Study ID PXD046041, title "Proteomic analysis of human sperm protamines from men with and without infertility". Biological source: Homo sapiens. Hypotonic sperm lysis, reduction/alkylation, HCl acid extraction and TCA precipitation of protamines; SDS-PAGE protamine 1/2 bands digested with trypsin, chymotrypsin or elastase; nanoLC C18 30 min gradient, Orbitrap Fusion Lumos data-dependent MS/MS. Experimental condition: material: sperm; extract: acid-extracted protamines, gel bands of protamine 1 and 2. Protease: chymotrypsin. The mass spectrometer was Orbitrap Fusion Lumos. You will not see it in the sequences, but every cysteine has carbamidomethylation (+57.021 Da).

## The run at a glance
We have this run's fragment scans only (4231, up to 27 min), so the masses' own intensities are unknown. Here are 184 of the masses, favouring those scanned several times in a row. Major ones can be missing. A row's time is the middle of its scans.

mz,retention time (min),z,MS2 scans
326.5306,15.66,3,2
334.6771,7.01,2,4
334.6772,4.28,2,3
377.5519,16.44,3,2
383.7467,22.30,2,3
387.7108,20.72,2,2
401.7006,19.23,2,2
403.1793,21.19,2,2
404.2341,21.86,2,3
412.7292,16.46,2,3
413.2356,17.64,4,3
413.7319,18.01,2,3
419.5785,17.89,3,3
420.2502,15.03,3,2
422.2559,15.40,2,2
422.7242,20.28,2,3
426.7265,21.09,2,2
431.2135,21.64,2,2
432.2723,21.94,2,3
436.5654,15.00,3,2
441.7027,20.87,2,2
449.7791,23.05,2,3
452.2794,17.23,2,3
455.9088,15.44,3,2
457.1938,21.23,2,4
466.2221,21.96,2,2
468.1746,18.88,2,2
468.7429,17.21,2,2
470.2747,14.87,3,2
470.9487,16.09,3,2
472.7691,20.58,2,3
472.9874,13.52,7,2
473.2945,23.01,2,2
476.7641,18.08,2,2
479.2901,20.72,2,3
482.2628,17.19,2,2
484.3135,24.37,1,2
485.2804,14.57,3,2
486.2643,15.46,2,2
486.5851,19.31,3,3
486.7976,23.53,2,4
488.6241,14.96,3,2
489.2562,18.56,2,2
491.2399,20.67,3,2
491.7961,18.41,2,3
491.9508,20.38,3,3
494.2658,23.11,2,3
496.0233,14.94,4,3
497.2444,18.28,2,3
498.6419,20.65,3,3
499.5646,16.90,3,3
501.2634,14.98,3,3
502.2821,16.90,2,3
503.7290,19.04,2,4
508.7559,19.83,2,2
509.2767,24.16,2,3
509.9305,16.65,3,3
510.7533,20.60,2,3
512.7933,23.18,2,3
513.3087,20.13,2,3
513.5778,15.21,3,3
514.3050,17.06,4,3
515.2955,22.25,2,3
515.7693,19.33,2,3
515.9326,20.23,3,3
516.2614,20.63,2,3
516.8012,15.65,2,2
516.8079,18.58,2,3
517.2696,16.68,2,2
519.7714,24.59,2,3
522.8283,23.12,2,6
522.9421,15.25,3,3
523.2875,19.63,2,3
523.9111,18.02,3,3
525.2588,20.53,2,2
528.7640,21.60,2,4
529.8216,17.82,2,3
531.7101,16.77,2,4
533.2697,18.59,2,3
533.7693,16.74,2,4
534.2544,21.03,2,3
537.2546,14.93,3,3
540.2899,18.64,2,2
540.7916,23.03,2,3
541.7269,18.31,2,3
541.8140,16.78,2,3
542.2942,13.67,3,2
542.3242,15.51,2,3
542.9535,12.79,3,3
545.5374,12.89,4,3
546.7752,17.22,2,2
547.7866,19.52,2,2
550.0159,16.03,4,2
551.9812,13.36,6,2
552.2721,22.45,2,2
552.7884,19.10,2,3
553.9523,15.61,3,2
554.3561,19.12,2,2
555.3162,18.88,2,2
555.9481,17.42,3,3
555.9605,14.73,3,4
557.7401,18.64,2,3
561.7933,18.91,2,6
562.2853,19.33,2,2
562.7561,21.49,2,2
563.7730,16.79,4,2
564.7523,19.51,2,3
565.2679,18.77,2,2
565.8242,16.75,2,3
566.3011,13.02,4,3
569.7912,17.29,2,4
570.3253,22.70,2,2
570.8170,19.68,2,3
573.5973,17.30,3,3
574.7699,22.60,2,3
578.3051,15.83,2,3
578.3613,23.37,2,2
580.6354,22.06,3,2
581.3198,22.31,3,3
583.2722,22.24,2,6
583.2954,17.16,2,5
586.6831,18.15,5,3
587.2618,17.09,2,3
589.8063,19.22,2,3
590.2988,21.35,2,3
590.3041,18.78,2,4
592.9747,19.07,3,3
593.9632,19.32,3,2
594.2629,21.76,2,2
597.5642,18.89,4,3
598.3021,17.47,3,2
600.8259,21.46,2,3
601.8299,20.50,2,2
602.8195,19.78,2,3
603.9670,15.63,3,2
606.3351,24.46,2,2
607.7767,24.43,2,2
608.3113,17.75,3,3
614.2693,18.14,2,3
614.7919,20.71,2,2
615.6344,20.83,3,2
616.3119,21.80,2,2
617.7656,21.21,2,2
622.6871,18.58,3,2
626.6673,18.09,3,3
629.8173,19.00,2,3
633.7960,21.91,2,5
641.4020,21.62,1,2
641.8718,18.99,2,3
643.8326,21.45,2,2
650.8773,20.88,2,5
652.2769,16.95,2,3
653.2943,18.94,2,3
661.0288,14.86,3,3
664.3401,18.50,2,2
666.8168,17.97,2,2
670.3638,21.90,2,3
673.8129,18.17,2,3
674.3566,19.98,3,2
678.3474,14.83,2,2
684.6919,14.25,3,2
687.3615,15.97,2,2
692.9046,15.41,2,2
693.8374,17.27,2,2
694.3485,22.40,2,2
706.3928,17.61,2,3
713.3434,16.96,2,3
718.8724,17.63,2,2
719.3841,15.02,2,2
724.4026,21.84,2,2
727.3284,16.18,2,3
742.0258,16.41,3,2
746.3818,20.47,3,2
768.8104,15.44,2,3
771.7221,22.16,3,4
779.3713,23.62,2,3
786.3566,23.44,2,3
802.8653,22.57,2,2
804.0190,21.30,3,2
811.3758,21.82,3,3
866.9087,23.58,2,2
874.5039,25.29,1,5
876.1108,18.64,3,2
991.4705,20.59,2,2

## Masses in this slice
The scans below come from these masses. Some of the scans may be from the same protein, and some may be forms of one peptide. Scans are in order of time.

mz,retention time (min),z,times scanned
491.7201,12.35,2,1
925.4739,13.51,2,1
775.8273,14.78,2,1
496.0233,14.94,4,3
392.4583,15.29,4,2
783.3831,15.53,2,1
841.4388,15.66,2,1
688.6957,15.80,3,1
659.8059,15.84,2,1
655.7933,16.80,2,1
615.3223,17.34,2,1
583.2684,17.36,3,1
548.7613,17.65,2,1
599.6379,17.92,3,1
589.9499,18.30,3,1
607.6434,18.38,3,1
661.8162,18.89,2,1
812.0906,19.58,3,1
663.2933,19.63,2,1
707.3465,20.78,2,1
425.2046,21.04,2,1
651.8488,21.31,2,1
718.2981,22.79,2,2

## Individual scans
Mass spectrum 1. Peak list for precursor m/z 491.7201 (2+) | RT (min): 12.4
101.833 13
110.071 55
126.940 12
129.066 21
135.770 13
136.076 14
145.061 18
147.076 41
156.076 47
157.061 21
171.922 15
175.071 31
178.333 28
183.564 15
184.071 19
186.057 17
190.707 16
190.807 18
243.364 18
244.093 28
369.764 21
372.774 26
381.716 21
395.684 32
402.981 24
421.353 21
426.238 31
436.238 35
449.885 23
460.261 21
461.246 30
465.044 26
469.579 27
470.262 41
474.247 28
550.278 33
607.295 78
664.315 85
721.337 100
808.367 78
Peptide candidates:
1. SSSGGGGGGGRF: high
Source protein: Keratin, type I cytoskeletal 9 (KRT9, P35527) (or a close relative), a common contaminant
Peaks accounted for: 145.061 -> int. SG | 147.076 -> a2 | 157.061 -> b2-H2O | 175.071 -> b2 | 244.093 -> b3-H2O | 395.684 -> y10-H2O^2+ | 550.278 -> y6 | 607.295 -> y7 | 664.315 -> y8 | 721.337 -> y9 | 808.367 -> y10

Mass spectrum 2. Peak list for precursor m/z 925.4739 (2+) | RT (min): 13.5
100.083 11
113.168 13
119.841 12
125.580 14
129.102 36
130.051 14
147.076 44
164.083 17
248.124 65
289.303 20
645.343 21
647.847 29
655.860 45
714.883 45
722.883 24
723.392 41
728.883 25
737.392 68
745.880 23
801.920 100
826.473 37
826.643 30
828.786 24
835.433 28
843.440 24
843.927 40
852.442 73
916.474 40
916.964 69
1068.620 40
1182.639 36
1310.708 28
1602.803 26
Peptide candidates:
1. IAKNRKDIENQYETQ: high
Source protein: Keratin, type I cytoskeletal 9 (KRT9, P35527) (or a close relative), a common contaminant
Peaks accounted for: 130.051 -> y1-NH3 | 147.076 -> y1 | 248.124 -> y2 | 655.860 -> b11^2+ | 728.883 -> b12-NH3^2+ | 737.392 -> b12^2+ | 801.920 -> b13^2+ | 826.473 -> b7 | 843.440 -> b14-H2O^2+ | 843.927 -> b14-NH3^2+ | 852.442 -> b14^2+ | 916.474 -> precursor-H2O^2+ | 916.964 -> precursor-NH3^2+ | 1068.620 -> b9 | 1182.639 -> b10 | 1310.708 -> b11 | 1602.803 -> b13

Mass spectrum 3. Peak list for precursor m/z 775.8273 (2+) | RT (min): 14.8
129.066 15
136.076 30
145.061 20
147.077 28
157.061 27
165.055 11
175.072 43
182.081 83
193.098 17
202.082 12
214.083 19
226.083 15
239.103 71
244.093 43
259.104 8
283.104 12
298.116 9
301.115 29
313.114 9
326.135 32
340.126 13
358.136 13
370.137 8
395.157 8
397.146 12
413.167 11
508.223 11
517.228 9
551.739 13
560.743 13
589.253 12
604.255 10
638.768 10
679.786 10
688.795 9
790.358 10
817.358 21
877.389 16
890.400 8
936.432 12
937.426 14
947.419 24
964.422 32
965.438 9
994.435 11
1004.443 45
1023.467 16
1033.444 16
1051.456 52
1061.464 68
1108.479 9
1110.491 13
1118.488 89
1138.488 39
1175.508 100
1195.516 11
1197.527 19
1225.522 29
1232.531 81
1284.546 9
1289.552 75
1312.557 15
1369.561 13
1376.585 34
Compared with scan 1, the neutral mass is about 568.21 Da heavier. Recurring here: scan 1's b2. Moved by the same mass: that scan's y6 to 1118.488 (y12 here), y7 to 1175.508 (y13 here), y8 to 1232.531 (y14 here), y9 to 1289.552 (y15 here), y10 to 1376.585 (y16 here).
Peptide candidates:
1. SSSGGGGGGGRFSSSSGY: high
Source protein: Keratin, type I cytoskeletal 9 (KRT9, P35527) (or a close relative), a common contaminant
Peaks accounted for: 136.076 -> imm. Y | 145.061 -> int. SG | 147.077 -> a2 | 157.061 -> b2-H2O | 175.072 -> b2 | 182.081 -> y1 | 202.082 -> int. SGG | 239.103 -> y2 | 244.093 -> b3-H2O | 259.104 -> int. SGGG | 301.115 -> b4-H2O | 326.135 -> y3 | 358.136 -> b5-H2O | 395.157 -> y4-H2O | 413.167 -> y4 | 517.228 -> b13-H2O^2+ | 560.743 -> b14-H2O^2+ | 604.255 -> b15-H2O^2+ | 679.786 -> y16-H2O^2+ | 688.795 -> y16^2+ | 817.358 -> b11 | 890.400 -> y8 | 936.432 -> a12 | 947.419 -> y9 | 964.422 -> b12 | 1004.443 -> y10 | 1023.467 -> a13 | 1033.444 -> b13-H2O | 1051.456 -> b13 | 1061.464 -> y11 | 1110.491 -> a14 | 1118.488 -> y12 | 1138.488 -> b14 | 1175.508 -> y13 | 1197.527 -> a15 | 1225.522 -> b15 | 1232.531 -> y14 | 1289.552 -> y15 | 1312.557 -> b16 | 1376.585 -> y16

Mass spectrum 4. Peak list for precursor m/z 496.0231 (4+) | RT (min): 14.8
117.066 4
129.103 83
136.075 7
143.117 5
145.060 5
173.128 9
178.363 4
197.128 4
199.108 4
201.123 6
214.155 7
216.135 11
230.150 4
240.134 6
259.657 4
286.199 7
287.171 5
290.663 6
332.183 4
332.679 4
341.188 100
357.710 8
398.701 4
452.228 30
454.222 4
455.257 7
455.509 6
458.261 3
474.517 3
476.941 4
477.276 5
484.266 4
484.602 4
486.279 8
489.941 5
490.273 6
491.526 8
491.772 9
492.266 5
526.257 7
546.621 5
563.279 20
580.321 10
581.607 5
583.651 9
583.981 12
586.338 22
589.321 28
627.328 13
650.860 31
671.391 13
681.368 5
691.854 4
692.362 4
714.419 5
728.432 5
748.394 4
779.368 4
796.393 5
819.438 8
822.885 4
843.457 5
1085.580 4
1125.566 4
Peptide candidates:
1. SKKAALEKSLEDTKNRY: high
Source protein: Keratin, type I cytoskeletal 9 (KRT9, P35527) (or a close relative), a common contaminant
Peaks accounted for: 136.075 -> imm. Y | 173.128 -> int. SL-CO | 199.108 -> b2-NH3 | 201.123 -> int. SL | 216.135 -> b2 | 230.150 -> int. TK | 290.663 -> y4^2+ | 332.183 -> y5-H2O^2+ | 332.679 -> y5-NH3^2+ | 341.188 -> y5^2+ | 398.701 -> y6^2+ | 452.228 -> y3 | 454.222 -> y7-H2O^2+ | 458.261 -> int. LEKS | 491.526 -> precursor-H2O^4+ | 491.772 -> precursor-NH3^4+ | 546.621 -> y14^3+ | 563.279 -> y9^2+ | 580.321 -> y4 | 589.321 -> y15^3+ | 627.328 -> y10^2+ | 650.860 -> b12^2+ | 681.368 -> y5 | 691.854 -> y11^2+ | 692.362 -> y11^2+ M+1 | 728.432 -> b7 | 748.394 -> y12^2+ | 779.368 -> y6-NH3 | 796.393 -> y6 | 819.438 -> y14^2+ | 1125.566 -> y9

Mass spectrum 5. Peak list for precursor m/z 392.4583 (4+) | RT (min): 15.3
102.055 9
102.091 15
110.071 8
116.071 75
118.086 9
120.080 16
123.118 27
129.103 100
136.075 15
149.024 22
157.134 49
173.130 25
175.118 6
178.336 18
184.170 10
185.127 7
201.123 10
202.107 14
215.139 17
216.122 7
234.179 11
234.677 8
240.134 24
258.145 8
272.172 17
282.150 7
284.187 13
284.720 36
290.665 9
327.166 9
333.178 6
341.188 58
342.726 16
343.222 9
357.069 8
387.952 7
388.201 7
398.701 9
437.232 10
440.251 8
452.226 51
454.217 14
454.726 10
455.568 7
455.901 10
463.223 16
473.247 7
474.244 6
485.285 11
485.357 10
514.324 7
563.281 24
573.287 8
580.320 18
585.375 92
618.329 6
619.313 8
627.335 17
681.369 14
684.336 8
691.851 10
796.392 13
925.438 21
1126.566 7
Relative to scan 4, this peptide measures about 414.26 Da lighter. The peaks in common include that scan's y4^2+, y5, y5^2+, y6, y6^2+, y9^2+, y10^2+ and y11^2+.
Peptide candidates:
1. ALEKSLEDTKNRY: high
Source protein: Keratin, type I cytoskeletal 9 (KRT9, P35527) (or a close relative), a common contaminant
Peaks accounted for: 102.055 -> imm. E | 136.075 -> imm. Y | 157.134 -> a2 | 185.127 -> b2 | 282.150 -> y4-NH3^2+ | 290.665 -> y4^2+ | 341.188 -> y5^2+ | 388.201 -> precursor-NH3^4+ | 398.701 -> y6^2+ | 452.226 -> y3 | 454.217 -> y7-H2O^2+ | 463.223 -> y7^2+ | 563.281 -> y9^2+ | 580.320 -> y4 | 618.329 -> y10-H2O^2+ | 627.335 -> y10^2+ | 681.369 -> y5 | 691.851 -> y11^2+ | 796.392 -> y6 | 925.438 -> y7

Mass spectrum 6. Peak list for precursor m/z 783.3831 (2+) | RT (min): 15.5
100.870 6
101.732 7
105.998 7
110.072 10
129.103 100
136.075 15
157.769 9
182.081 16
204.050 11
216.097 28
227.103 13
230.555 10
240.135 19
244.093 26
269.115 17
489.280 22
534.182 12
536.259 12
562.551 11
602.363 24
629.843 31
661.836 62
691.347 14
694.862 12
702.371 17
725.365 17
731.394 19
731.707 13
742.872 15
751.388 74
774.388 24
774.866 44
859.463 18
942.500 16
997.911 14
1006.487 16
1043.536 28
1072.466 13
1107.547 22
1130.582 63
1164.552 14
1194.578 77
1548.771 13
Peptide candidates:
1. NEKSTM[+15.9949]QELNSRL: high
Source protein: Keratin, type I cytoskeletal 9 (KRT9, P35527) (or a close relative), a common contaminant
Peaks accounted for: 216.097 -> a2 | 244.093 -> b2 | 489.280 -> y4 | 602.363 -> y5 | 629.843 -> y11-CH4SO^2+ | 661.836 -> y11^2+ | 751.388 -> precursor-CH4SO^2+ | 774.388 -> precursor-H2O^2+ | 774.866 -> precursor-NH3^2+ | 859.463 -> y7 | 942.500 -> y8-CH4SO | 1006.487 -> y8 | 1107.547 -> y9 | 1130.582 -> y10-CH4SO | 1194.578 -> y10

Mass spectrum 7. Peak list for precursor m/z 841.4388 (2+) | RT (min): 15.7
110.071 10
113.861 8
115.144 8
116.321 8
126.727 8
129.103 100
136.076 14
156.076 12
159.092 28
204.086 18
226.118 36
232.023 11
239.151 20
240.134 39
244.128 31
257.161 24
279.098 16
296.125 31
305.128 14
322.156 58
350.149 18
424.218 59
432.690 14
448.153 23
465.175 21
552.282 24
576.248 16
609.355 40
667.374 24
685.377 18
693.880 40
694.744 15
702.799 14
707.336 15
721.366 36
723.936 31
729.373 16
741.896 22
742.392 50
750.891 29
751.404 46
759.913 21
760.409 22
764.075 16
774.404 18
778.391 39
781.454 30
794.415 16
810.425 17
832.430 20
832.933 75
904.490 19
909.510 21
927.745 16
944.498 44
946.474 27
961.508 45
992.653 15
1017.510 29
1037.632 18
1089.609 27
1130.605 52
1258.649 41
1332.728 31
Peptide candidates:
1. WYDKKGPAAIQKNY: high
Source protein: Keratin, type I cytoskeletal 9 (KRT9, P35527) (or a close relative), a common contaminant
Peaks accounted for: 136.076 -> imm. Y | 159.092 -> imm. W | 226.118 -> int. GPA | 240.134 -> int. PAA | 244.128 -> int. DK | 257.161 -> int. QK | 279.098 -> y2-NH3 | 296.125 -> y2 | 322.156 -> a2 | 350.149 -> b2 | 424.218 -> y3 | 465.175 -> b3 | 552.282 -> y4 | 576.248 -> b4-NH3 | 609.355 -> y11^2+ | 685.377 -> b12-NH3^2+ | 693.880 -> b12^2+ | 721.366 -> b5 | 741.896 -> b13-H2O^2+ | 742.392 -> b13-NH3^2+ | 750.891 -> b13^2+ | 778.391 -> b6 | 832.430 -> precursor-H2O^2+ | 832.933 -> precursor-NH3^2+ | 904.490 -> y8 | 944.498 -> y9-NH3 | 946.474 -> b8 | 961.508 -> y9 | 1017.510 -> b9 | 1089.609 -> y10 | 1130.605 -> b10 | 1258.649 -> b11 | 1332.728 -> y12

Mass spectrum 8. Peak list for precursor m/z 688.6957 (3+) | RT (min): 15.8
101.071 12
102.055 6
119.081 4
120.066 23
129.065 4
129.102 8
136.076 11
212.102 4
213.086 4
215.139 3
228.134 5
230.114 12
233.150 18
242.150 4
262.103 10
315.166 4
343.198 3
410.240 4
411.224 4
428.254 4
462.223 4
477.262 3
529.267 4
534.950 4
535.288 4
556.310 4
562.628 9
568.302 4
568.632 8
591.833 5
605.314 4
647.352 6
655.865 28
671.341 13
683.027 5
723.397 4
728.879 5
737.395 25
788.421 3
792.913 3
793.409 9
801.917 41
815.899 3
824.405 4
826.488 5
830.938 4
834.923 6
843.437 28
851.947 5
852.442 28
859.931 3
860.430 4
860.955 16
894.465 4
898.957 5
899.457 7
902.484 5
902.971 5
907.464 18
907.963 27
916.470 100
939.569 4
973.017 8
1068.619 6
Against scan 2, this peptide measures about 214.13 Da heavier. Recurring here: scan 2's b7, b9, b11^2+, b12^2+, b13^2+ and b14^2+.
Peptide candidates:
1. IAKNRKDIENQYETQIT: high
Source protein: Keratin, type I cytoskeletal 9 (KRT9, P35527) (or a close relative), a common contaminant
Peaks accounted for: 101.071 -> imm. Q | 102.055 -> y1-H2O | 120.066 -> y1 | 136.076 -> imm. Y | 212.102 -> int. TQ-H2O | 215.139 -> y2-H2O | 230.114 -> int. TQ | 233.150 -> y2 | 242.150 -> int. QI | 343.198 -> y3-H2O | 410.240 -> b4-NH3 | 591.833 -> b10^2+ | 647.352 -> b11-NH3^2+ | 655.865 -> b11^2+ | 683.027 -> precursor-NH3^3+ | 728.879 -> b12-NH3^2+ | 737.395 -> b12^2+ | 792.913 -> b13-H2O^2+ | 793.409 -> b13-NH3^2+ | 801.917 -> b13^2+ | 826.488 -> b7 | 843.437 -> b14-H2O^2+ | 852.442 -> b14^2+ | 907.464 -> b15-H2O^2+ | 907.963 -> b15-NH3^2+ | 916.470 -> b15^2+ | 939.569 -> b8 | 973.017 -> b16^2+ | 1068.619 -> b9

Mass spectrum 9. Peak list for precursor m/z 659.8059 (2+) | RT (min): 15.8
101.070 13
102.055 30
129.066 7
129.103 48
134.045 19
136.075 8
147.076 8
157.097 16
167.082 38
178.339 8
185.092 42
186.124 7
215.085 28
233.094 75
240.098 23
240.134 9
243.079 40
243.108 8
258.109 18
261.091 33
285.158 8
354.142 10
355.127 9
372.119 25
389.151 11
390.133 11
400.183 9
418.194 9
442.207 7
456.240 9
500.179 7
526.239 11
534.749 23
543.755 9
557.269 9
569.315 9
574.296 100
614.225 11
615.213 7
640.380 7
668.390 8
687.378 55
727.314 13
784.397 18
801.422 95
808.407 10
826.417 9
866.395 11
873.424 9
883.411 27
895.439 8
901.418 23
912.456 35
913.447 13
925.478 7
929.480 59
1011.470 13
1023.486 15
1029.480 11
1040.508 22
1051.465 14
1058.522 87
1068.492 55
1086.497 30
Peptide candidates:
1. EMEQNLRQGVD: high
Source protein: Keratin, type I cytoskeletal 9 (KRT9, P35527) (or a close relative), a common contaminant
Peaks accounted for: 101.070 -> imm. Q | 102.055 -> a1 | 129.103 -> int. GV-CO | 134.045 -> y1 | 157.097 -> int. GV | 233.094 -> a2 | 240.098 -> int. EQ-H2O | 243.079 -> b2-H2O | 243.108 -> int. QN | 258.109 -> int. EQ | 261.091 -> b2 | 285.158 -> int. QGV | 372.119 -> b3-H2O | 389.151 -> int. MEQ | 390.133 -> b3 | 400.183 -> y4-H2O | 418.194 -> y4 | 442.207 -> b7-H2O^2+ | 456.240 -> y8-H2O^2+ | 500.179 -> b4-H2O | 534.749 -> b9-H2O^2+ | 543.755 -> b9^2+ | 557.269 -> y5-NH3 | 574.296 -> y5 | 614.225 -> b5-H2O | 615.213 -> b5-NH3 | 687.378 -> y6 | 727.314 -> b6-H2O | 784.397 -> y7-NH3 | 801.422 -> y7 | 873.424 -> a7 | 883.411 -> b7-H2O | 901.418 -> b7 | 912.456 -> y8-NH3 | 929.480 -> y8 | 1011.470 -> b8-H2O | 1029.480 -> b8 | 1040.508 -> y9-H2O | 1058.522 -> y9 | 1068.492 -> b9-H2O | 1086.497 -> b9

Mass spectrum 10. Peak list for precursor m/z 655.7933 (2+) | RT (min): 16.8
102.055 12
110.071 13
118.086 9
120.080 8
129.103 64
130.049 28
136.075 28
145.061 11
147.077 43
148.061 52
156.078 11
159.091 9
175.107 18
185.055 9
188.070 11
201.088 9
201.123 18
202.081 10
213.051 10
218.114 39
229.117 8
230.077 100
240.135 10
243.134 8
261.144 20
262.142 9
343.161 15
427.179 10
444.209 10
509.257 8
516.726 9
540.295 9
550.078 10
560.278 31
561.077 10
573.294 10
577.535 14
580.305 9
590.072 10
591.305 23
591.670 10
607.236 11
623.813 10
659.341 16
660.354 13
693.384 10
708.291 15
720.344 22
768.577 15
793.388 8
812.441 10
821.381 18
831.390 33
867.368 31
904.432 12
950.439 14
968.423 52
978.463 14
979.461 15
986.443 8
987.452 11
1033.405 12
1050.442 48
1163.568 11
Peptide candidates:
1. DNLTM[+15.9949]EKSDLE: high
Source protein: Keratin, type I cytoskeletal 9 (KRT9, P35527) (or a close relative), a common contaminant
Peaks accounted for: 102.055 -> imm. E | 130.049 -> y1-H2O | 148.061 -> y1 | 201.123 -> int. DL-CO | 202.081 -> a2 | 213.051 -> b2-NH3 | 229.117 -> int. DL | 230.077 -> b2 | 243.134 -> y2-H2O | 261.144 -> y2 | 343.161 -> b3 | 427.179 -> b4-NH3 | 444.209 -> b4 | 516.726 -> b9-H2O^2+ | 573.294 -> y5-H2O | 591.305 -> y5 | 720.344 -> y6 | 867.368 -> y7 | 904.432 -> y8-CH4SO | 968.423 -> y8 | 986.443 -> b9-CH4SO | 1033.405 -> b9-NH3 | 1050.442 -> b9

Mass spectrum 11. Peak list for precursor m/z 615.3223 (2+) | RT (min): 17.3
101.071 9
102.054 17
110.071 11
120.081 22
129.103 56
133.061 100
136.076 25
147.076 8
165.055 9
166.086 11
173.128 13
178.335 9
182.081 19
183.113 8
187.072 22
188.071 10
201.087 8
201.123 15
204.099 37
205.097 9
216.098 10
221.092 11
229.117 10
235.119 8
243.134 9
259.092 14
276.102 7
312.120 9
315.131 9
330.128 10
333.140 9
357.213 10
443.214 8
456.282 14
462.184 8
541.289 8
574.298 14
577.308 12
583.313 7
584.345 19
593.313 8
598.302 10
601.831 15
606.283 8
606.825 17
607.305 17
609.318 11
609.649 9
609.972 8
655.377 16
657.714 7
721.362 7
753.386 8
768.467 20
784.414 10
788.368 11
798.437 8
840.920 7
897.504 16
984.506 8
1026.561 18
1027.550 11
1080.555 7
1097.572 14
Peptide candidates:
1. LDKVQALEEAN: high
Source protein: Keratin, type I cytoskeletal 9 (KRT9, P35527) (or a close relative), a common contaminant
Peaks accounted for: 101.071 -> imm. Q | 102.054 -> imm. E | 133.061 -> y1 | 187.072 -> y2-NH3 | 201.123 -> a2 | 204.099 -> y2 | 229.117 -> b2 | 312.120 -> int. EEA-H2O | 315.131 -> y3-H2O | 330.128 -> int. EEA | 333.140 -> y3 | 357.213 -> b3 | 443.214 -> int. ALEE | 456.282 -> b4 | 462.184 -> y4 | 584.345 -> b5 | 655.377 -> b6 | 768.467 -> b7 | 897.504 -> b8 | 984.506 -> y9-NH3 | 1026.561 -> b9 | 1080.555 -> b10-NH3 | 1097.572 -> b10

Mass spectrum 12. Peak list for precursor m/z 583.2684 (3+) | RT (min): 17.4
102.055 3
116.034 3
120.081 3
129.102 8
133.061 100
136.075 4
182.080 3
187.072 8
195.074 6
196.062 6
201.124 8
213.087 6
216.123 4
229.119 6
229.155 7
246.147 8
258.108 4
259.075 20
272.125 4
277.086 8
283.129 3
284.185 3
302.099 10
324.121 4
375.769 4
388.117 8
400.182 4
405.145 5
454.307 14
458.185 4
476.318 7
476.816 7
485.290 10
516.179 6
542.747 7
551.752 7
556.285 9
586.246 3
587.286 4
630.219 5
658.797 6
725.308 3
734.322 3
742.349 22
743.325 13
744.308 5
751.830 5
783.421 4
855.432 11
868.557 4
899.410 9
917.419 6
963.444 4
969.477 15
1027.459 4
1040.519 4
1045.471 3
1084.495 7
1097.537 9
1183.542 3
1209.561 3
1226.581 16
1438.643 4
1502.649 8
Peptide candidates:
1. EM[+15.9949]EQNLRQGVDADIN: high
Source protein: Keratin, type I cytoskeletal 9 (KRT9, P35527) (or a close relative), a common contaminant
Peaks accounted for: 102.055 -> a1 | 116.034 -> y1-NH3 | 133.061 -> y1 | 187.072 -> int. DA | 213.087 -> b2-CH4SO | 229.119 -> y2-NH3 | 246.147 -> y2 | 258.108 -> int. EQ | 259.075 -> b2-H2O | 272.125 -> int. GVD | 277.086 -> b2 | 302.099 -> int. DAD | 388.117 -> b3-H2O | 400.182 -> int. QGVD | 405.145 -> int. M[+15.9949]EQ | 516.179 -> b4-H2O | 542.747 -> b9-H2O^2+ | 551.752 -> b9^2+ | 630.219 -> b5-H2O | 658.797 -> b11^2+ | 743.325 -> b13-NH3^2+ | 751.830 -> b13^2+ | 899.410 -> b7-H2O | 917.419 -> b7 | 969.477 -> y9-H2O | 1027.459 -> b8-H2O | 1045.471 -> b8 | 1084.495 -> b9-H2O | 1183.542 -> b10-H2O | 1502.649 -> b13

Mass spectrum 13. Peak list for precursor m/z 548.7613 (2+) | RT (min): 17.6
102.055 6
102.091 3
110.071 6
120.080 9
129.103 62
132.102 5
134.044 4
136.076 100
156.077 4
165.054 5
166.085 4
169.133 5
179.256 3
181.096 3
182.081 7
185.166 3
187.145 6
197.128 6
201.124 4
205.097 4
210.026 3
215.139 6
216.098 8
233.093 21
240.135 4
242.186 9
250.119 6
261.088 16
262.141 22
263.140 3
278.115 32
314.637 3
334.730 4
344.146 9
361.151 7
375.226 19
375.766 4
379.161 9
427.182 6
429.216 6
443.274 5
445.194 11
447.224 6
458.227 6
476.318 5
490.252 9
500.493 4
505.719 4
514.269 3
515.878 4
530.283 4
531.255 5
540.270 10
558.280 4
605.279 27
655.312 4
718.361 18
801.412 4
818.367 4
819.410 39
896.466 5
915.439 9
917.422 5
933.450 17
Peptide candidates:
1. YNTIDDLKD: high
Source protein: Keratin, type I cytoskeletal 9 (KRT9, P35527) (or a close relative), a common contaminant
Peaks accounted for: 134.044 -> y1 | 136.076 -> imm. Y | 187.145 -> int. TI-CO | 197.128 -> int. TI-H2O | 215.139 -> int. TI | 216.098 -> int. NT | 242.186 -> int. LK | 250.119 -> a2 | 261.088 -> b2-NH3 | 262.141 -> y2 | 278.115 -> b2 | 344.146 -> int. IDD | 361.151 -> b3-H2O | 375.226 -> y3 | 379.161 -> b3 | 445.194 -> int. TIDD | 458.227 -> y8-H2O^2+ | 490.252 -> y4 | 605.279 -> y5 | 718.361 -> y6 | 801.412 -> y7-H2O | 818.367 -> b7-NH3 | 819.410 -> y7 | 915.439 -> y8-H2O | 933.450 -> y8

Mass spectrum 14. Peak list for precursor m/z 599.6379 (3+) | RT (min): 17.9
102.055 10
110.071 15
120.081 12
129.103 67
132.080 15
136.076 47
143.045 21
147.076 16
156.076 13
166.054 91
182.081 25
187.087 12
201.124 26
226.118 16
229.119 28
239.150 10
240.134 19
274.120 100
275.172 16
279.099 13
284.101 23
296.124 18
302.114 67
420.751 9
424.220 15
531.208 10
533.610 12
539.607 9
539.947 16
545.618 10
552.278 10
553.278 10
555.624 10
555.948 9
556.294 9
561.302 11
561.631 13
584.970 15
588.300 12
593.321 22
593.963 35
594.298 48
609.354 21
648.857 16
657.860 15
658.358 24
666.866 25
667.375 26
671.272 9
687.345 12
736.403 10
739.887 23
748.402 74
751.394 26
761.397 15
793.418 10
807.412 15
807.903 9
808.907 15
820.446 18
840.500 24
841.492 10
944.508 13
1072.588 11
Compared with scan 7, this peptide measures about 115.03 Da heavier. Shared peaks include that scan's y2, y3, y4 and y11^2+. Shifted by that mass, divided by the ion's charge: scan 7's b12^2+ to 751.394 (b13^2+ here).
Peptide candidates:
1. DWYDKKGPAAIQKNY: high
Source protein: Keratin, type I cytoskeletal 9 (KRT9, P35527) (or a close relative), a common contaminant
Peaks accounted for: 136.076 -> imm. Y | 182.081 -> y1 | 226.118 -> int. GPA | 240.134 -> int. PAA | 274.120 -> a2 | 279.099 -> y2-NH3 | 284.101 -> b2-H2O | 296.124 -> y2 | 302.114 -> b2 | 424.220 -> y3 | 552.278 -> y4 | 593.963 -> precursor-NH3^3+ | 594.298 -> precursor-NH3^3+ M+1 | 609.354 -> y11^2+ | 657.860 -> y12-H2O^2+ | 658.358 -> y12-NH3^2+ | 666.866 -> y12^2+ | 687.345 -> b12^2+ | 736.403 -> y6 | 739.887 -> y13-NH3^2+ | 748.402 -> y13^2+ | 751.394 -> b13^2+ | 1072.588 -> y10-NH3

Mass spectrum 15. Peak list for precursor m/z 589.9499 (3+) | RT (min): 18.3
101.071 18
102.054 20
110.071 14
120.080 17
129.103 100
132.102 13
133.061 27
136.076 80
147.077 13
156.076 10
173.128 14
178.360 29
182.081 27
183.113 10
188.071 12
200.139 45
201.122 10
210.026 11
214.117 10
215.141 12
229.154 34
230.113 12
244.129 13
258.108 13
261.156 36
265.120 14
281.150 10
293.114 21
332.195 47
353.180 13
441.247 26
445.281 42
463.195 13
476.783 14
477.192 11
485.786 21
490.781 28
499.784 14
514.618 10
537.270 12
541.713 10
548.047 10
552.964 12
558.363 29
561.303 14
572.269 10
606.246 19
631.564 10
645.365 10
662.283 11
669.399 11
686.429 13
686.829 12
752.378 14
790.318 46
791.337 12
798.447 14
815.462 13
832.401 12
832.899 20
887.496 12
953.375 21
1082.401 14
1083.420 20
Peptide candidates:
1. NDM[+15.9949]RQEYEQLIAKN: high
Source protein: Keratin, type I cytoskeletal 9 (KRT9, P35527) (or a close relative), a common contaminant
Peaks accounted for: 101.071 -> imm. Q | 102.054 -> imm. E | 133.061 -> y1 | 136.076 -> imm. Y | 244.129 -> y2-NH3 | 258.108 -> b4-H2O^2+ | 261.156 -> y2 | 332.195 -> y3 | 445.281 -> y4 | 477.192 -> b7^2+ | 541.713 -> b8^2+ | 558.363 -> y5 | 662.283 -> b10^2+ | 669.399 -> y6-NH3 | 686.429 -> y6 | 790.318 -> b6 | 798.447 -> y7-NH3 | 815.462 -> y7 | 953.375 -> b7

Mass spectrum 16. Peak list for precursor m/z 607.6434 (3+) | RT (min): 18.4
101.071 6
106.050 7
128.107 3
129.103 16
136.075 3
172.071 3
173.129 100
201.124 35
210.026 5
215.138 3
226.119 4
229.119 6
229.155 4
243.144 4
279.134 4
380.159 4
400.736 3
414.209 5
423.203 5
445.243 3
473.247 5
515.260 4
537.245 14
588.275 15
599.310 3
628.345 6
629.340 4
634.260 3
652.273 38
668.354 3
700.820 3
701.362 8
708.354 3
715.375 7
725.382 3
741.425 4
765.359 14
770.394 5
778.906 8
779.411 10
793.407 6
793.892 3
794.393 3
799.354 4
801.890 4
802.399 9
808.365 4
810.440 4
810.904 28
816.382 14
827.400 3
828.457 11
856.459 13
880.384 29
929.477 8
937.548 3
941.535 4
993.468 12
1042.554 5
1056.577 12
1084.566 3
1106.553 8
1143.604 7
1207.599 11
Peptide candidates:
1. TVGNNKTLLDIDNTRM[+15.9949]: high
Source protein: Keratin, type I cytoskeletal 9 (KRT9, P35527) (or a close relative), a common contaminant
Peaks accounted for: 172.071 -> int. GN | 173.129 -> a2 | 201.124 -> b2 | 215.138 -> int. TL | 229.119 -> int. LD | 243.144 -> int. NK | 414.209 -> int. GNNK | 423.203 -> y3 | 473.247 -> y4-CH4SO | 537.245 -> y4 | 588.275 -> y5-CH4SO | 634.260 -> y5-H2O | 652.273 -> y5 | 668.354 -> y11^2+ | 701.362 -> y6-CH4SO | 715.375 -> b7 | 765.359 -> y6 | 778.906 -> y14-CH4SO^2+ | 779.411 -> y14-CH4SO^2+ M+1 | 802.399 -> y14-NH3^2+ | 810.904 -> y14^2+ | 816.382 -> y7-CH4SO | 828.457 -> b8 | 880.384 -> y7 | 941.535 -> b9 | 993.468 -> y8 | 1042.554 -> y9-CH4SO | 1056.577 -> b10 | 1106.553 -> y9 | 1143.604 -> y10-CH4SO | 1207.599 -> y10

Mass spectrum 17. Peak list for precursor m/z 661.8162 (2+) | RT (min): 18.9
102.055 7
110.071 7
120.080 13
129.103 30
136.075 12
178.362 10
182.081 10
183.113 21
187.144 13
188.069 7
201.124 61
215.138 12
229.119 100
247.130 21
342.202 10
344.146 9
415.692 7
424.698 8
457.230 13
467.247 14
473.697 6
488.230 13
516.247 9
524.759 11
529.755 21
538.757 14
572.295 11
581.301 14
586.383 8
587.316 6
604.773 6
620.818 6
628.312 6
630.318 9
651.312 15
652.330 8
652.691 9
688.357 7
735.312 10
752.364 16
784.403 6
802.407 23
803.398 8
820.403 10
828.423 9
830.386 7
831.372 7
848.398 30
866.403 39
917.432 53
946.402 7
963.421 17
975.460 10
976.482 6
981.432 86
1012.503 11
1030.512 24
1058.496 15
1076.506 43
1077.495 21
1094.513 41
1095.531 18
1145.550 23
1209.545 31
Peptide candidates:
1. LDIDNTRM[+15.9949]TLD: high
Source protein: Keratin, type I cytoskeletal 9 (KRT9, P35527) (or a close relative), a common contaminant
Peaks accounted for: 187.144 -> int. TL-CO | 201.124 -> a2 | 215.138 -> int. TL | 229.119 -> b2 | 247.130 -> y2 | 342.202 -> b3 | 344.146 -> int. DID | 424.698 -> y7-H2O^2+ | 457.230 -> b4 | 488.230 -> b8^2+ | 529.755 -> b9-H2O^2+ | 538.757 -> b9^2+ | 587.316 -> y5-CH4SO | 651.312 -> y5 | 752.364 -> y6 | 802.407 -> y7-CH4SO | 828.423 -> b7 | 848.398 -> y7-H2O | 866.403 -> y7 | 917.432 -> y8-CH4SO | 963.421 -> y8-H2O | 975.460 -> b8 | 981.432 -> y8 | 1012.503 -> b9-CH4SO | 1030.512 -> y9-CH4SO | 1058.496 -> b9-H2O | 1076.506 -> b9 | 1077.495 -> y9-NH3 | 1094.513 -> y9 | 1145.550 -> y10-CH4SO | 1209.545 -> y10

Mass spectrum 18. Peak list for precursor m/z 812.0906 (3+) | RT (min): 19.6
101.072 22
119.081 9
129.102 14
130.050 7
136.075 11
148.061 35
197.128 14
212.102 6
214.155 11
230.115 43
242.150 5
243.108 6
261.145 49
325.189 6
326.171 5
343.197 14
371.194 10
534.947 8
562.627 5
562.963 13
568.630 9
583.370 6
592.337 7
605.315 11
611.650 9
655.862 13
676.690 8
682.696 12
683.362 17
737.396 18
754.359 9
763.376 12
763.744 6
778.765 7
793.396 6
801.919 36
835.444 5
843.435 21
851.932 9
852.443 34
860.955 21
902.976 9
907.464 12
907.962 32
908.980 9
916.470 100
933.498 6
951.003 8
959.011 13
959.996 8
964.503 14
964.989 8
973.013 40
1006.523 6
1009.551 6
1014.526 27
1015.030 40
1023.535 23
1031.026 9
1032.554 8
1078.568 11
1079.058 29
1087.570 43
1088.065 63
Compared with scan 8, this peptide measures about 370.18 Da heavier. The peaks in common include scan 8's b11^2+, b12^2+, b13^2+, b14^2+, b15^2+ and b16^2+.
Peptide candidates:
1. IAKNRKDIENQYETQITQIE: high
Source protein: Keratin, type I cytoskeletal 9 (KRT9, P35527) (or a close relative), a common contaminant
Peaks accounted for: 101.072 -> imm. Q | 130.050 -> y1-H2O | 136.075 -> imm. Y | 148.061 -> y1 | 212.102 -> int. TQ-H2O | 214.155 -> int. QI-CO | 230.115 -> int. TQ | 242.150 -> int. QI | 243.108 -> int. NQ | 261.145 -> y2 | 325.189 -> int. TQI-H2O | 343.197 -> int. TQI | 371.194 -> y3-H2O | 583.370 -> b5 | 655.862 -> b11^2+ | 737.396 -> b12^2+ | 801.919 -> b13^2+ | 843.435 -> b14-H2O^2+ | 852.443 -> b14^2+ | 907.464 -> b15-H2O^2+ | 907.962 -> b15-NH3^2+ | 916.470 -> b15^2+ | 964.503 -> b16-NH3^2+ | 973.013 -> b16^2+ | 1014.526 -> b17-H2O^2+ | 1015.030 -> b17-NH3^2+ | 1023.535 -> b17^2+ | 1078.568 -> b18-H2O^2+ | 1079.058 -> b18-NH3^2+ | 1087.570 -> b18^2+ | 1088.065 -> b18^2+ M+1

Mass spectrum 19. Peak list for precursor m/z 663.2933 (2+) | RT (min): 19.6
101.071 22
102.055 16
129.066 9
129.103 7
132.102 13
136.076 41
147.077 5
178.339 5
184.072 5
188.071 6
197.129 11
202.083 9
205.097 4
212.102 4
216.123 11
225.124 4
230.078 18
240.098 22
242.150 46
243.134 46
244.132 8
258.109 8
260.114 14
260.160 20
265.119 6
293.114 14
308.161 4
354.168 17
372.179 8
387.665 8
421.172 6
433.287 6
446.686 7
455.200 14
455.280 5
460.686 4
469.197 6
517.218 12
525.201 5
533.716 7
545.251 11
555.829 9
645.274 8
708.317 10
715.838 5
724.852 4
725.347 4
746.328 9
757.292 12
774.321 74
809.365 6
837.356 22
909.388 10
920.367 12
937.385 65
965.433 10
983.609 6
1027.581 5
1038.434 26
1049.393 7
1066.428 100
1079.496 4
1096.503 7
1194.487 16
Peptide candidates:
1. NDMRQEYEQL: high
Source protein: Keratin, type I cytoskeletal 9 (KRT9, P35527) (or a close relative), a common contaminant
Peaks accounted for: 101.071 -> imm. Q | 102.055 -> imm. E | 132.102 -> y1 | 136.076 -> imm. Y | 202.083 -> a2 | 230.078 -> b2 | 240.098 -> int. QE-H2O | 242.150 -> y2-H2O | 243.134 -> y2-NH3 | 258.109 -> int. QE | 260.160 -> y2 | 265.119 -> int. EY-CO | 293.114 -> int. EY | 372.179 -> y3-NH3 | 387.665 -> b6^2+ | 421.172 -> int. QEY | 460.686 -> b7-NH3^2+ | 469.197 -> b7^2+ | 517.218 -> b4 | 525.201 -> b8-NH3^2+ | 533.716 -> b8^2+ | 545.251 -> int. MRQE | 645.274 -> b5 | 746.328 -> a6 | 757.292 -> b6-NH3 | 774.321 -> b6 | 809.365 -> y6 | 909.388 -> a7 | 920.367 -> b7-NH3 | 937.385 -> b7 | 1038.434 -> a8 | 1049.393 -> b8-NH3 | 1066.428 -> b8 | 1096.503 -> y8 | 1194.487 -> b9

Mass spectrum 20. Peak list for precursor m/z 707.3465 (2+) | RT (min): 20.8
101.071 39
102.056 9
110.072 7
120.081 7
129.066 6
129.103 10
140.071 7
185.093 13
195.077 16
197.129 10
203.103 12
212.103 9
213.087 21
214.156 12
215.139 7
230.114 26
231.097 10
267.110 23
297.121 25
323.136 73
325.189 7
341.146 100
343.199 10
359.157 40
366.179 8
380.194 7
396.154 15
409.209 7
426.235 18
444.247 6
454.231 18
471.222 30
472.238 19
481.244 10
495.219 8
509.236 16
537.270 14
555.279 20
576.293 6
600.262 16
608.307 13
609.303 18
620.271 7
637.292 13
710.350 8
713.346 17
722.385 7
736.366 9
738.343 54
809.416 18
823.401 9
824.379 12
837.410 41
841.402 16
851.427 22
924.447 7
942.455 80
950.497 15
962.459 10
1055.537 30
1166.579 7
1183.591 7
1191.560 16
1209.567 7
Peptide candidates:
1. ETQITQIEHEVS: high
Source protein: Keratin, type I cytoskeletal 9 (KRT9, P35527) (or a close relative), a common contaminant
Peaks accounted for: 101.071 -> imm. Q | 102.056 -> a1 | 110.072 -> imm. H | 197.129 -> int. IT-H2O | 203.103 -> a2 | 212.103 -> int. TQ-H2O | 213.087 -> b2-H2O | 215.139 -> int. IT | 230.114 -> int. TQ | 231.097 -> b2 | 267.110 -> int. EH | 325.189 -> int. TQI-H2O | 341.146 -> b3-H2O | 343.199 -> int. TQI | 359.157 -> b3 | 366.179 -> int. HEV | 380.194 -> int. IEH | 396.154 -> int. EHE | 444.247 -> a4 | 454.231 -> b4-H2O | 471.222 -> y4 | 472.238 -> b4 | 495.219 -> int. EHEV | 509.236 -> int. IEHE | 555.279 -> b5-H2O | 600.262 -> y5 | 713.346 -> y6 | 823.401 -> y7-H2O | 824.379 -> y7-NH3 | 841.402 -> y7 | 924.447 -> y8-H2O | 942.455 -> y8 | 1055.537 -> y9 | 1166.579 -> y10-NH3 | 1183.591 -> y10 | 1191.560 -> b10-H2O | 1209.567 -> b10

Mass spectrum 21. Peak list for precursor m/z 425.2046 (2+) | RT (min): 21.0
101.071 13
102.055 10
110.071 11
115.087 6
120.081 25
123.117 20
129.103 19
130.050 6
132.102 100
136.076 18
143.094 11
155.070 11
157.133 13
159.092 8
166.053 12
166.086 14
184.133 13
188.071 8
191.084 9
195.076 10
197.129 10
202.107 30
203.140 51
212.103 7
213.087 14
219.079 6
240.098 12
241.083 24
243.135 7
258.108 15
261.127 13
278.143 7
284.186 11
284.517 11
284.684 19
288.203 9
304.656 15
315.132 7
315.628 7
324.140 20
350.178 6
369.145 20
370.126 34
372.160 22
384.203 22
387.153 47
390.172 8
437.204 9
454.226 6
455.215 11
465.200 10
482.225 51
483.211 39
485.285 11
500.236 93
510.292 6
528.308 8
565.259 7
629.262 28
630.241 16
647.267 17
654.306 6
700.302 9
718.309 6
Peptide candidates:
1. QEELM[+15.9949]AL: high
Source protein: Keratin, type I cytoskeletal 9 (KRT9, P35527) (or a close relative), a common contaminant
Peaks accounted for: 101.071 -> a1 | 102.055 -> imm. E | 132.102 -> y1 | 191.084 -> int. M[+15.9949]A-CO | 203.140 -> y2 | 219.079 -> int. M[+15.9949]A | 240.098 -> b2-H2O | 241.083 -> b2-NH3 | 243.135 -> int. EL | 258.108 -> b2 | 261.127 -> int. LM[+15.9949] | 350.178 -> y3 | 369.145 -> b3-H2O | 370.126 -> b3-NH3 | 372.160 -> int. ELM[+15.9949]-H2O | 387.153 -> b3 | 390.172 -> int. ELM[+15.9949] | 482.225 -> b4-H2O | 483.211 -> b4-NH3 | 500.236 -> b4 | 528.308 -> y5-CH4SO | 629.262 -> b5-H2O | 630.241 -> b5-NH3 | 647.267 -> b5 | 654.306 -> b6-CH4SO | 700.302 -> b6-H2O | 718.309 -> b6

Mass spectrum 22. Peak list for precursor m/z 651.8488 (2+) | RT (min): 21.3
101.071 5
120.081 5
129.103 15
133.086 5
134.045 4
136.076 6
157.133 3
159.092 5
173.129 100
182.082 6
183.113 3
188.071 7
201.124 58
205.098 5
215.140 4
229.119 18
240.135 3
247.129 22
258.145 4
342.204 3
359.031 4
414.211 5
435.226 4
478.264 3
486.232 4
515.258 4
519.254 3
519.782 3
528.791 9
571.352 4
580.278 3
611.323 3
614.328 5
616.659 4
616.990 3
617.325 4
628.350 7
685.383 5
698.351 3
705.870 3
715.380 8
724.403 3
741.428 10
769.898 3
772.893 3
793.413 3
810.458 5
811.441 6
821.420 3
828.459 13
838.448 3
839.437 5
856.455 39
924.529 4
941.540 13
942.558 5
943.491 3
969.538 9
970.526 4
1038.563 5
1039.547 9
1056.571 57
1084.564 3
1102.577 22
Relative to scan 16, this peptide measures about 518.23 Da lighter. The peaks in common include scan 16's b2, b7, b8, b9 and b10. Moved by the same mass: that scan's y5 to 134.045 (y1 here), y6 to 247.129 (y2 here).
Peptide candidates:
1. TVGNNKTLLDID: high
Source protein: Keratin, type I cytoskeletal 9 (KRT9, P35527) (or a close relative), a common contaminant
Peaks accounted for: 134.045 -> y1 | 173.129 -> a2 | 183.113 -> b2-H2O | 201.124 -> b2 | 215.140 -> int. TL | 229.119 -> y2-H2O | 240.135 -> b3-H2O | 247.129 -> y2 | 258.145 -> b3 | 342.204 -> int. LLD | 414.211 -> int. GNNK | 486.232 -> b5 | 519.782 -> b10-H2O^2+ | 528.791 -> b10^2+ | 614.328 -> b6 | 698.351 -> b7-NH3 | 715.380 -> b7 | 828.459 -> b8 | 941.540 -> b9 | 1038.563 -> b10-H2O | 1039.547 -> b10-NH3 | 1056.571 -> b10 | 1084.564 -> y10-H2O | 1102.577 -> y10

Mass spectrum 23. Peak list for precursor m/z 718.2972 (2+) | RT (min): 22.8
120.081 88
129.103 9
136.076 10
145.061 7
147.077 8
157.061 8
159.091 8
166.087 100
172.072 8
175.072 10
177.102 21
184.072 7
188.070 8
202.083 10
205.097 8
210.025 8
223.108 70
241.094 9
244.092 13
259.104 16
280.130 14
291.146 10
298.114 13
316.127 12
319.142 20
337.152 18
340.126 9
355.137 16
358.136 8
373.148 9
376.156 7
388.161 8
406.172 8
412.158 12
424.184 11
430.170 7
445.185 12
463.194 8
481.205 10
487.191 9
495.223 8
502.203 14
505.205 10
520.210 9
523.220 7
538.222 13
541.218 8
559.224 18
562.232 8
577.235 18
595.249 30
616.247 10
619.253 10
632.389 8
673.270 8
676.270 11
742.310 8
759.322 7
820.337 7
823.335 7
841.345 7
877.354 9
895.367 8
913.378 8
Peptide candidates:
1. SSSGGFGGGFGGGSGGGF: high
Source protein: Keratin, type I cytoskeletal 9 (KRT9, P35527) (or a close relative), a common contaminant
Peaks accounted for: 120.081 -> imm. F | 145.061 -> int. SG | 147.077 -> a2 | 157.061 -> b2-H2O | 166.087 -> y1 | 172.072 -> int. GGG | 175.072 -> b2 | 184.072 -> int. SGG-H2O | 202.083 -> int. SGG | 205.097 -> y2-H2O | 223.108 -> y2 | 244.092 -> b3-H2O | 259.104 -> int. GGGS | 280.130 -> y3 | 319.142 -> y4-H2O | 337.152 -> y4 | 358.136 -> b5-H2O | 406.172 -> y5-H2O | 424.184 -> y5 | 463.194 -> y6-H2O | 481.205 -> y6 | 495.223 -> a6 | 505.205 -> b6-H2O | 520.210 -> y7-H2O | 523.220 -> b6 | 538.222 -> y7 | 562.232 -> b7-H2O | 577.235 -> y8-H2O | 595.249 -> y8 | 619.253 -> b8-H2O | 676.270 -> b9-H2O | 742.310 -> y9 | 823.335 -> b10-H2O | 841.345 -> b10 | 895.367 -> y12-H2O | 913.378 -> y12

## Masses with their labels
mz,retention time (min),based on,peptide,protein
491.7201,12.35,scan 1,SSSGGGGGGGRF,"KRT9 (or a close relative), a contaminant"
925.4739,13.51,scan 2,IAKNRKDIENQYETQ,"KRT9 (or a close relative), a contaminant"
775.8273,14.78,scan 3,SSSGGGGGGGRFSSSSGY,"KRT9 (or a close relative), a contaminant"
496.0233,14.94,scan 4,SKKAALEKSLEDTKNRY,"KRT9 (or a close relative), a contaminant"
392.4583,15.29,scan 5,ALEKSLEDTKNRY,"KRT9 (or a close relative), a contaminant"
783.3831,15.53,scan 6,NEKSTM[+15.9949]QELNSRL,"KRT9 (or a close relative), a contaminant"
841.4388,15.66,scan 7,WYDKKGPAAIQKNY,"KRT9 (or a close relative), a contaminant"
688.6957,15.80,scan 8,IAKNRKDIENQYETQIT,"KRT9 (or a close relative), a contaminant"
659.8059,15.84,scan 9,EMEQNLRQGVD,"KRT9 (or a close relative), a contaminant"
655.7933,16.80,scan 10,DNLTM[+15.9949]EKSDLE,"KRT9 (or a close relative), a contaminant"
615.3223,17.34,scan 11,LDKVQALEEAN,"KRT9 (or a close relative), a contaminant"
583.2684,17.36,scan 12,EM[+15.9949]EQNLRQGVDADIN,"KRT9 (or a close relative), a contaminant"
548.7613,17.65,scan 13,YNTIDDLKD,"KRT9 (or a close relative), a contaminant"
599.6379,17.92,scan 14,DWYDKKGPAAIQKNY,"KRT9 (or a close relative), a contaminant"
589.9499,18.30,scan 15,NDM[+15.9949]RQEYEQLIAKN,"KRT9 (or a close relative), a contaminant"
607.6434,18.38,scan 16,TVGNNKTLLDIDNTRM[+15.9949],"KRT9 (or a close relative), a contaminant"
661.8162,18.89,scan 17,LDIDNTRM[+15.9949]TLD,"KRT9 (or a close relative), a contaminant"
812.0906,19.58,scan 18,IAKNRKDIENQYETQITQIE,"KRT9 (or a close relative), a contaminant"
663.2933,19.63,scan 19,NDMRQEYEQL,"KRT9 (or a close relative), a contaminant"
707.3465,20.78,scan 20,ETQITQIEHEVS,"KRT9 (or a close relative), a contaminant"
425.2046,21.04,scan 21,QEELM[+15.9949]AL,"KRT9 (or a close relative), a contaminant"
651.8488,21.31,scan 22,TVGNNKTLLDID,"KRT9 (or a close relative), a contaminant"
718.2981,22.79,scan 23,SSSGGFGGGFGGGSGGGF,"KRT9 (or a close relative), a contaminant"

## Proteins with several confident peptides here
- Scans 1, 2, 3, 4, 5, 6, 7, 8, 9, 10, 11, 12, 13, 14, 15, 16, 17, 18, 19, 20, 21, 22 and 23: 23 peptides of Keratin, type I cytoskeletal 9 (KRT9, P35527), a common contaminant. These scans cover residues 36-53, 106-123, 152-164, 168-178, 187-201, 205-213, 219-237, 244-258, 265-275, 282-288, 324-357 and 389-405 of its 623 residues.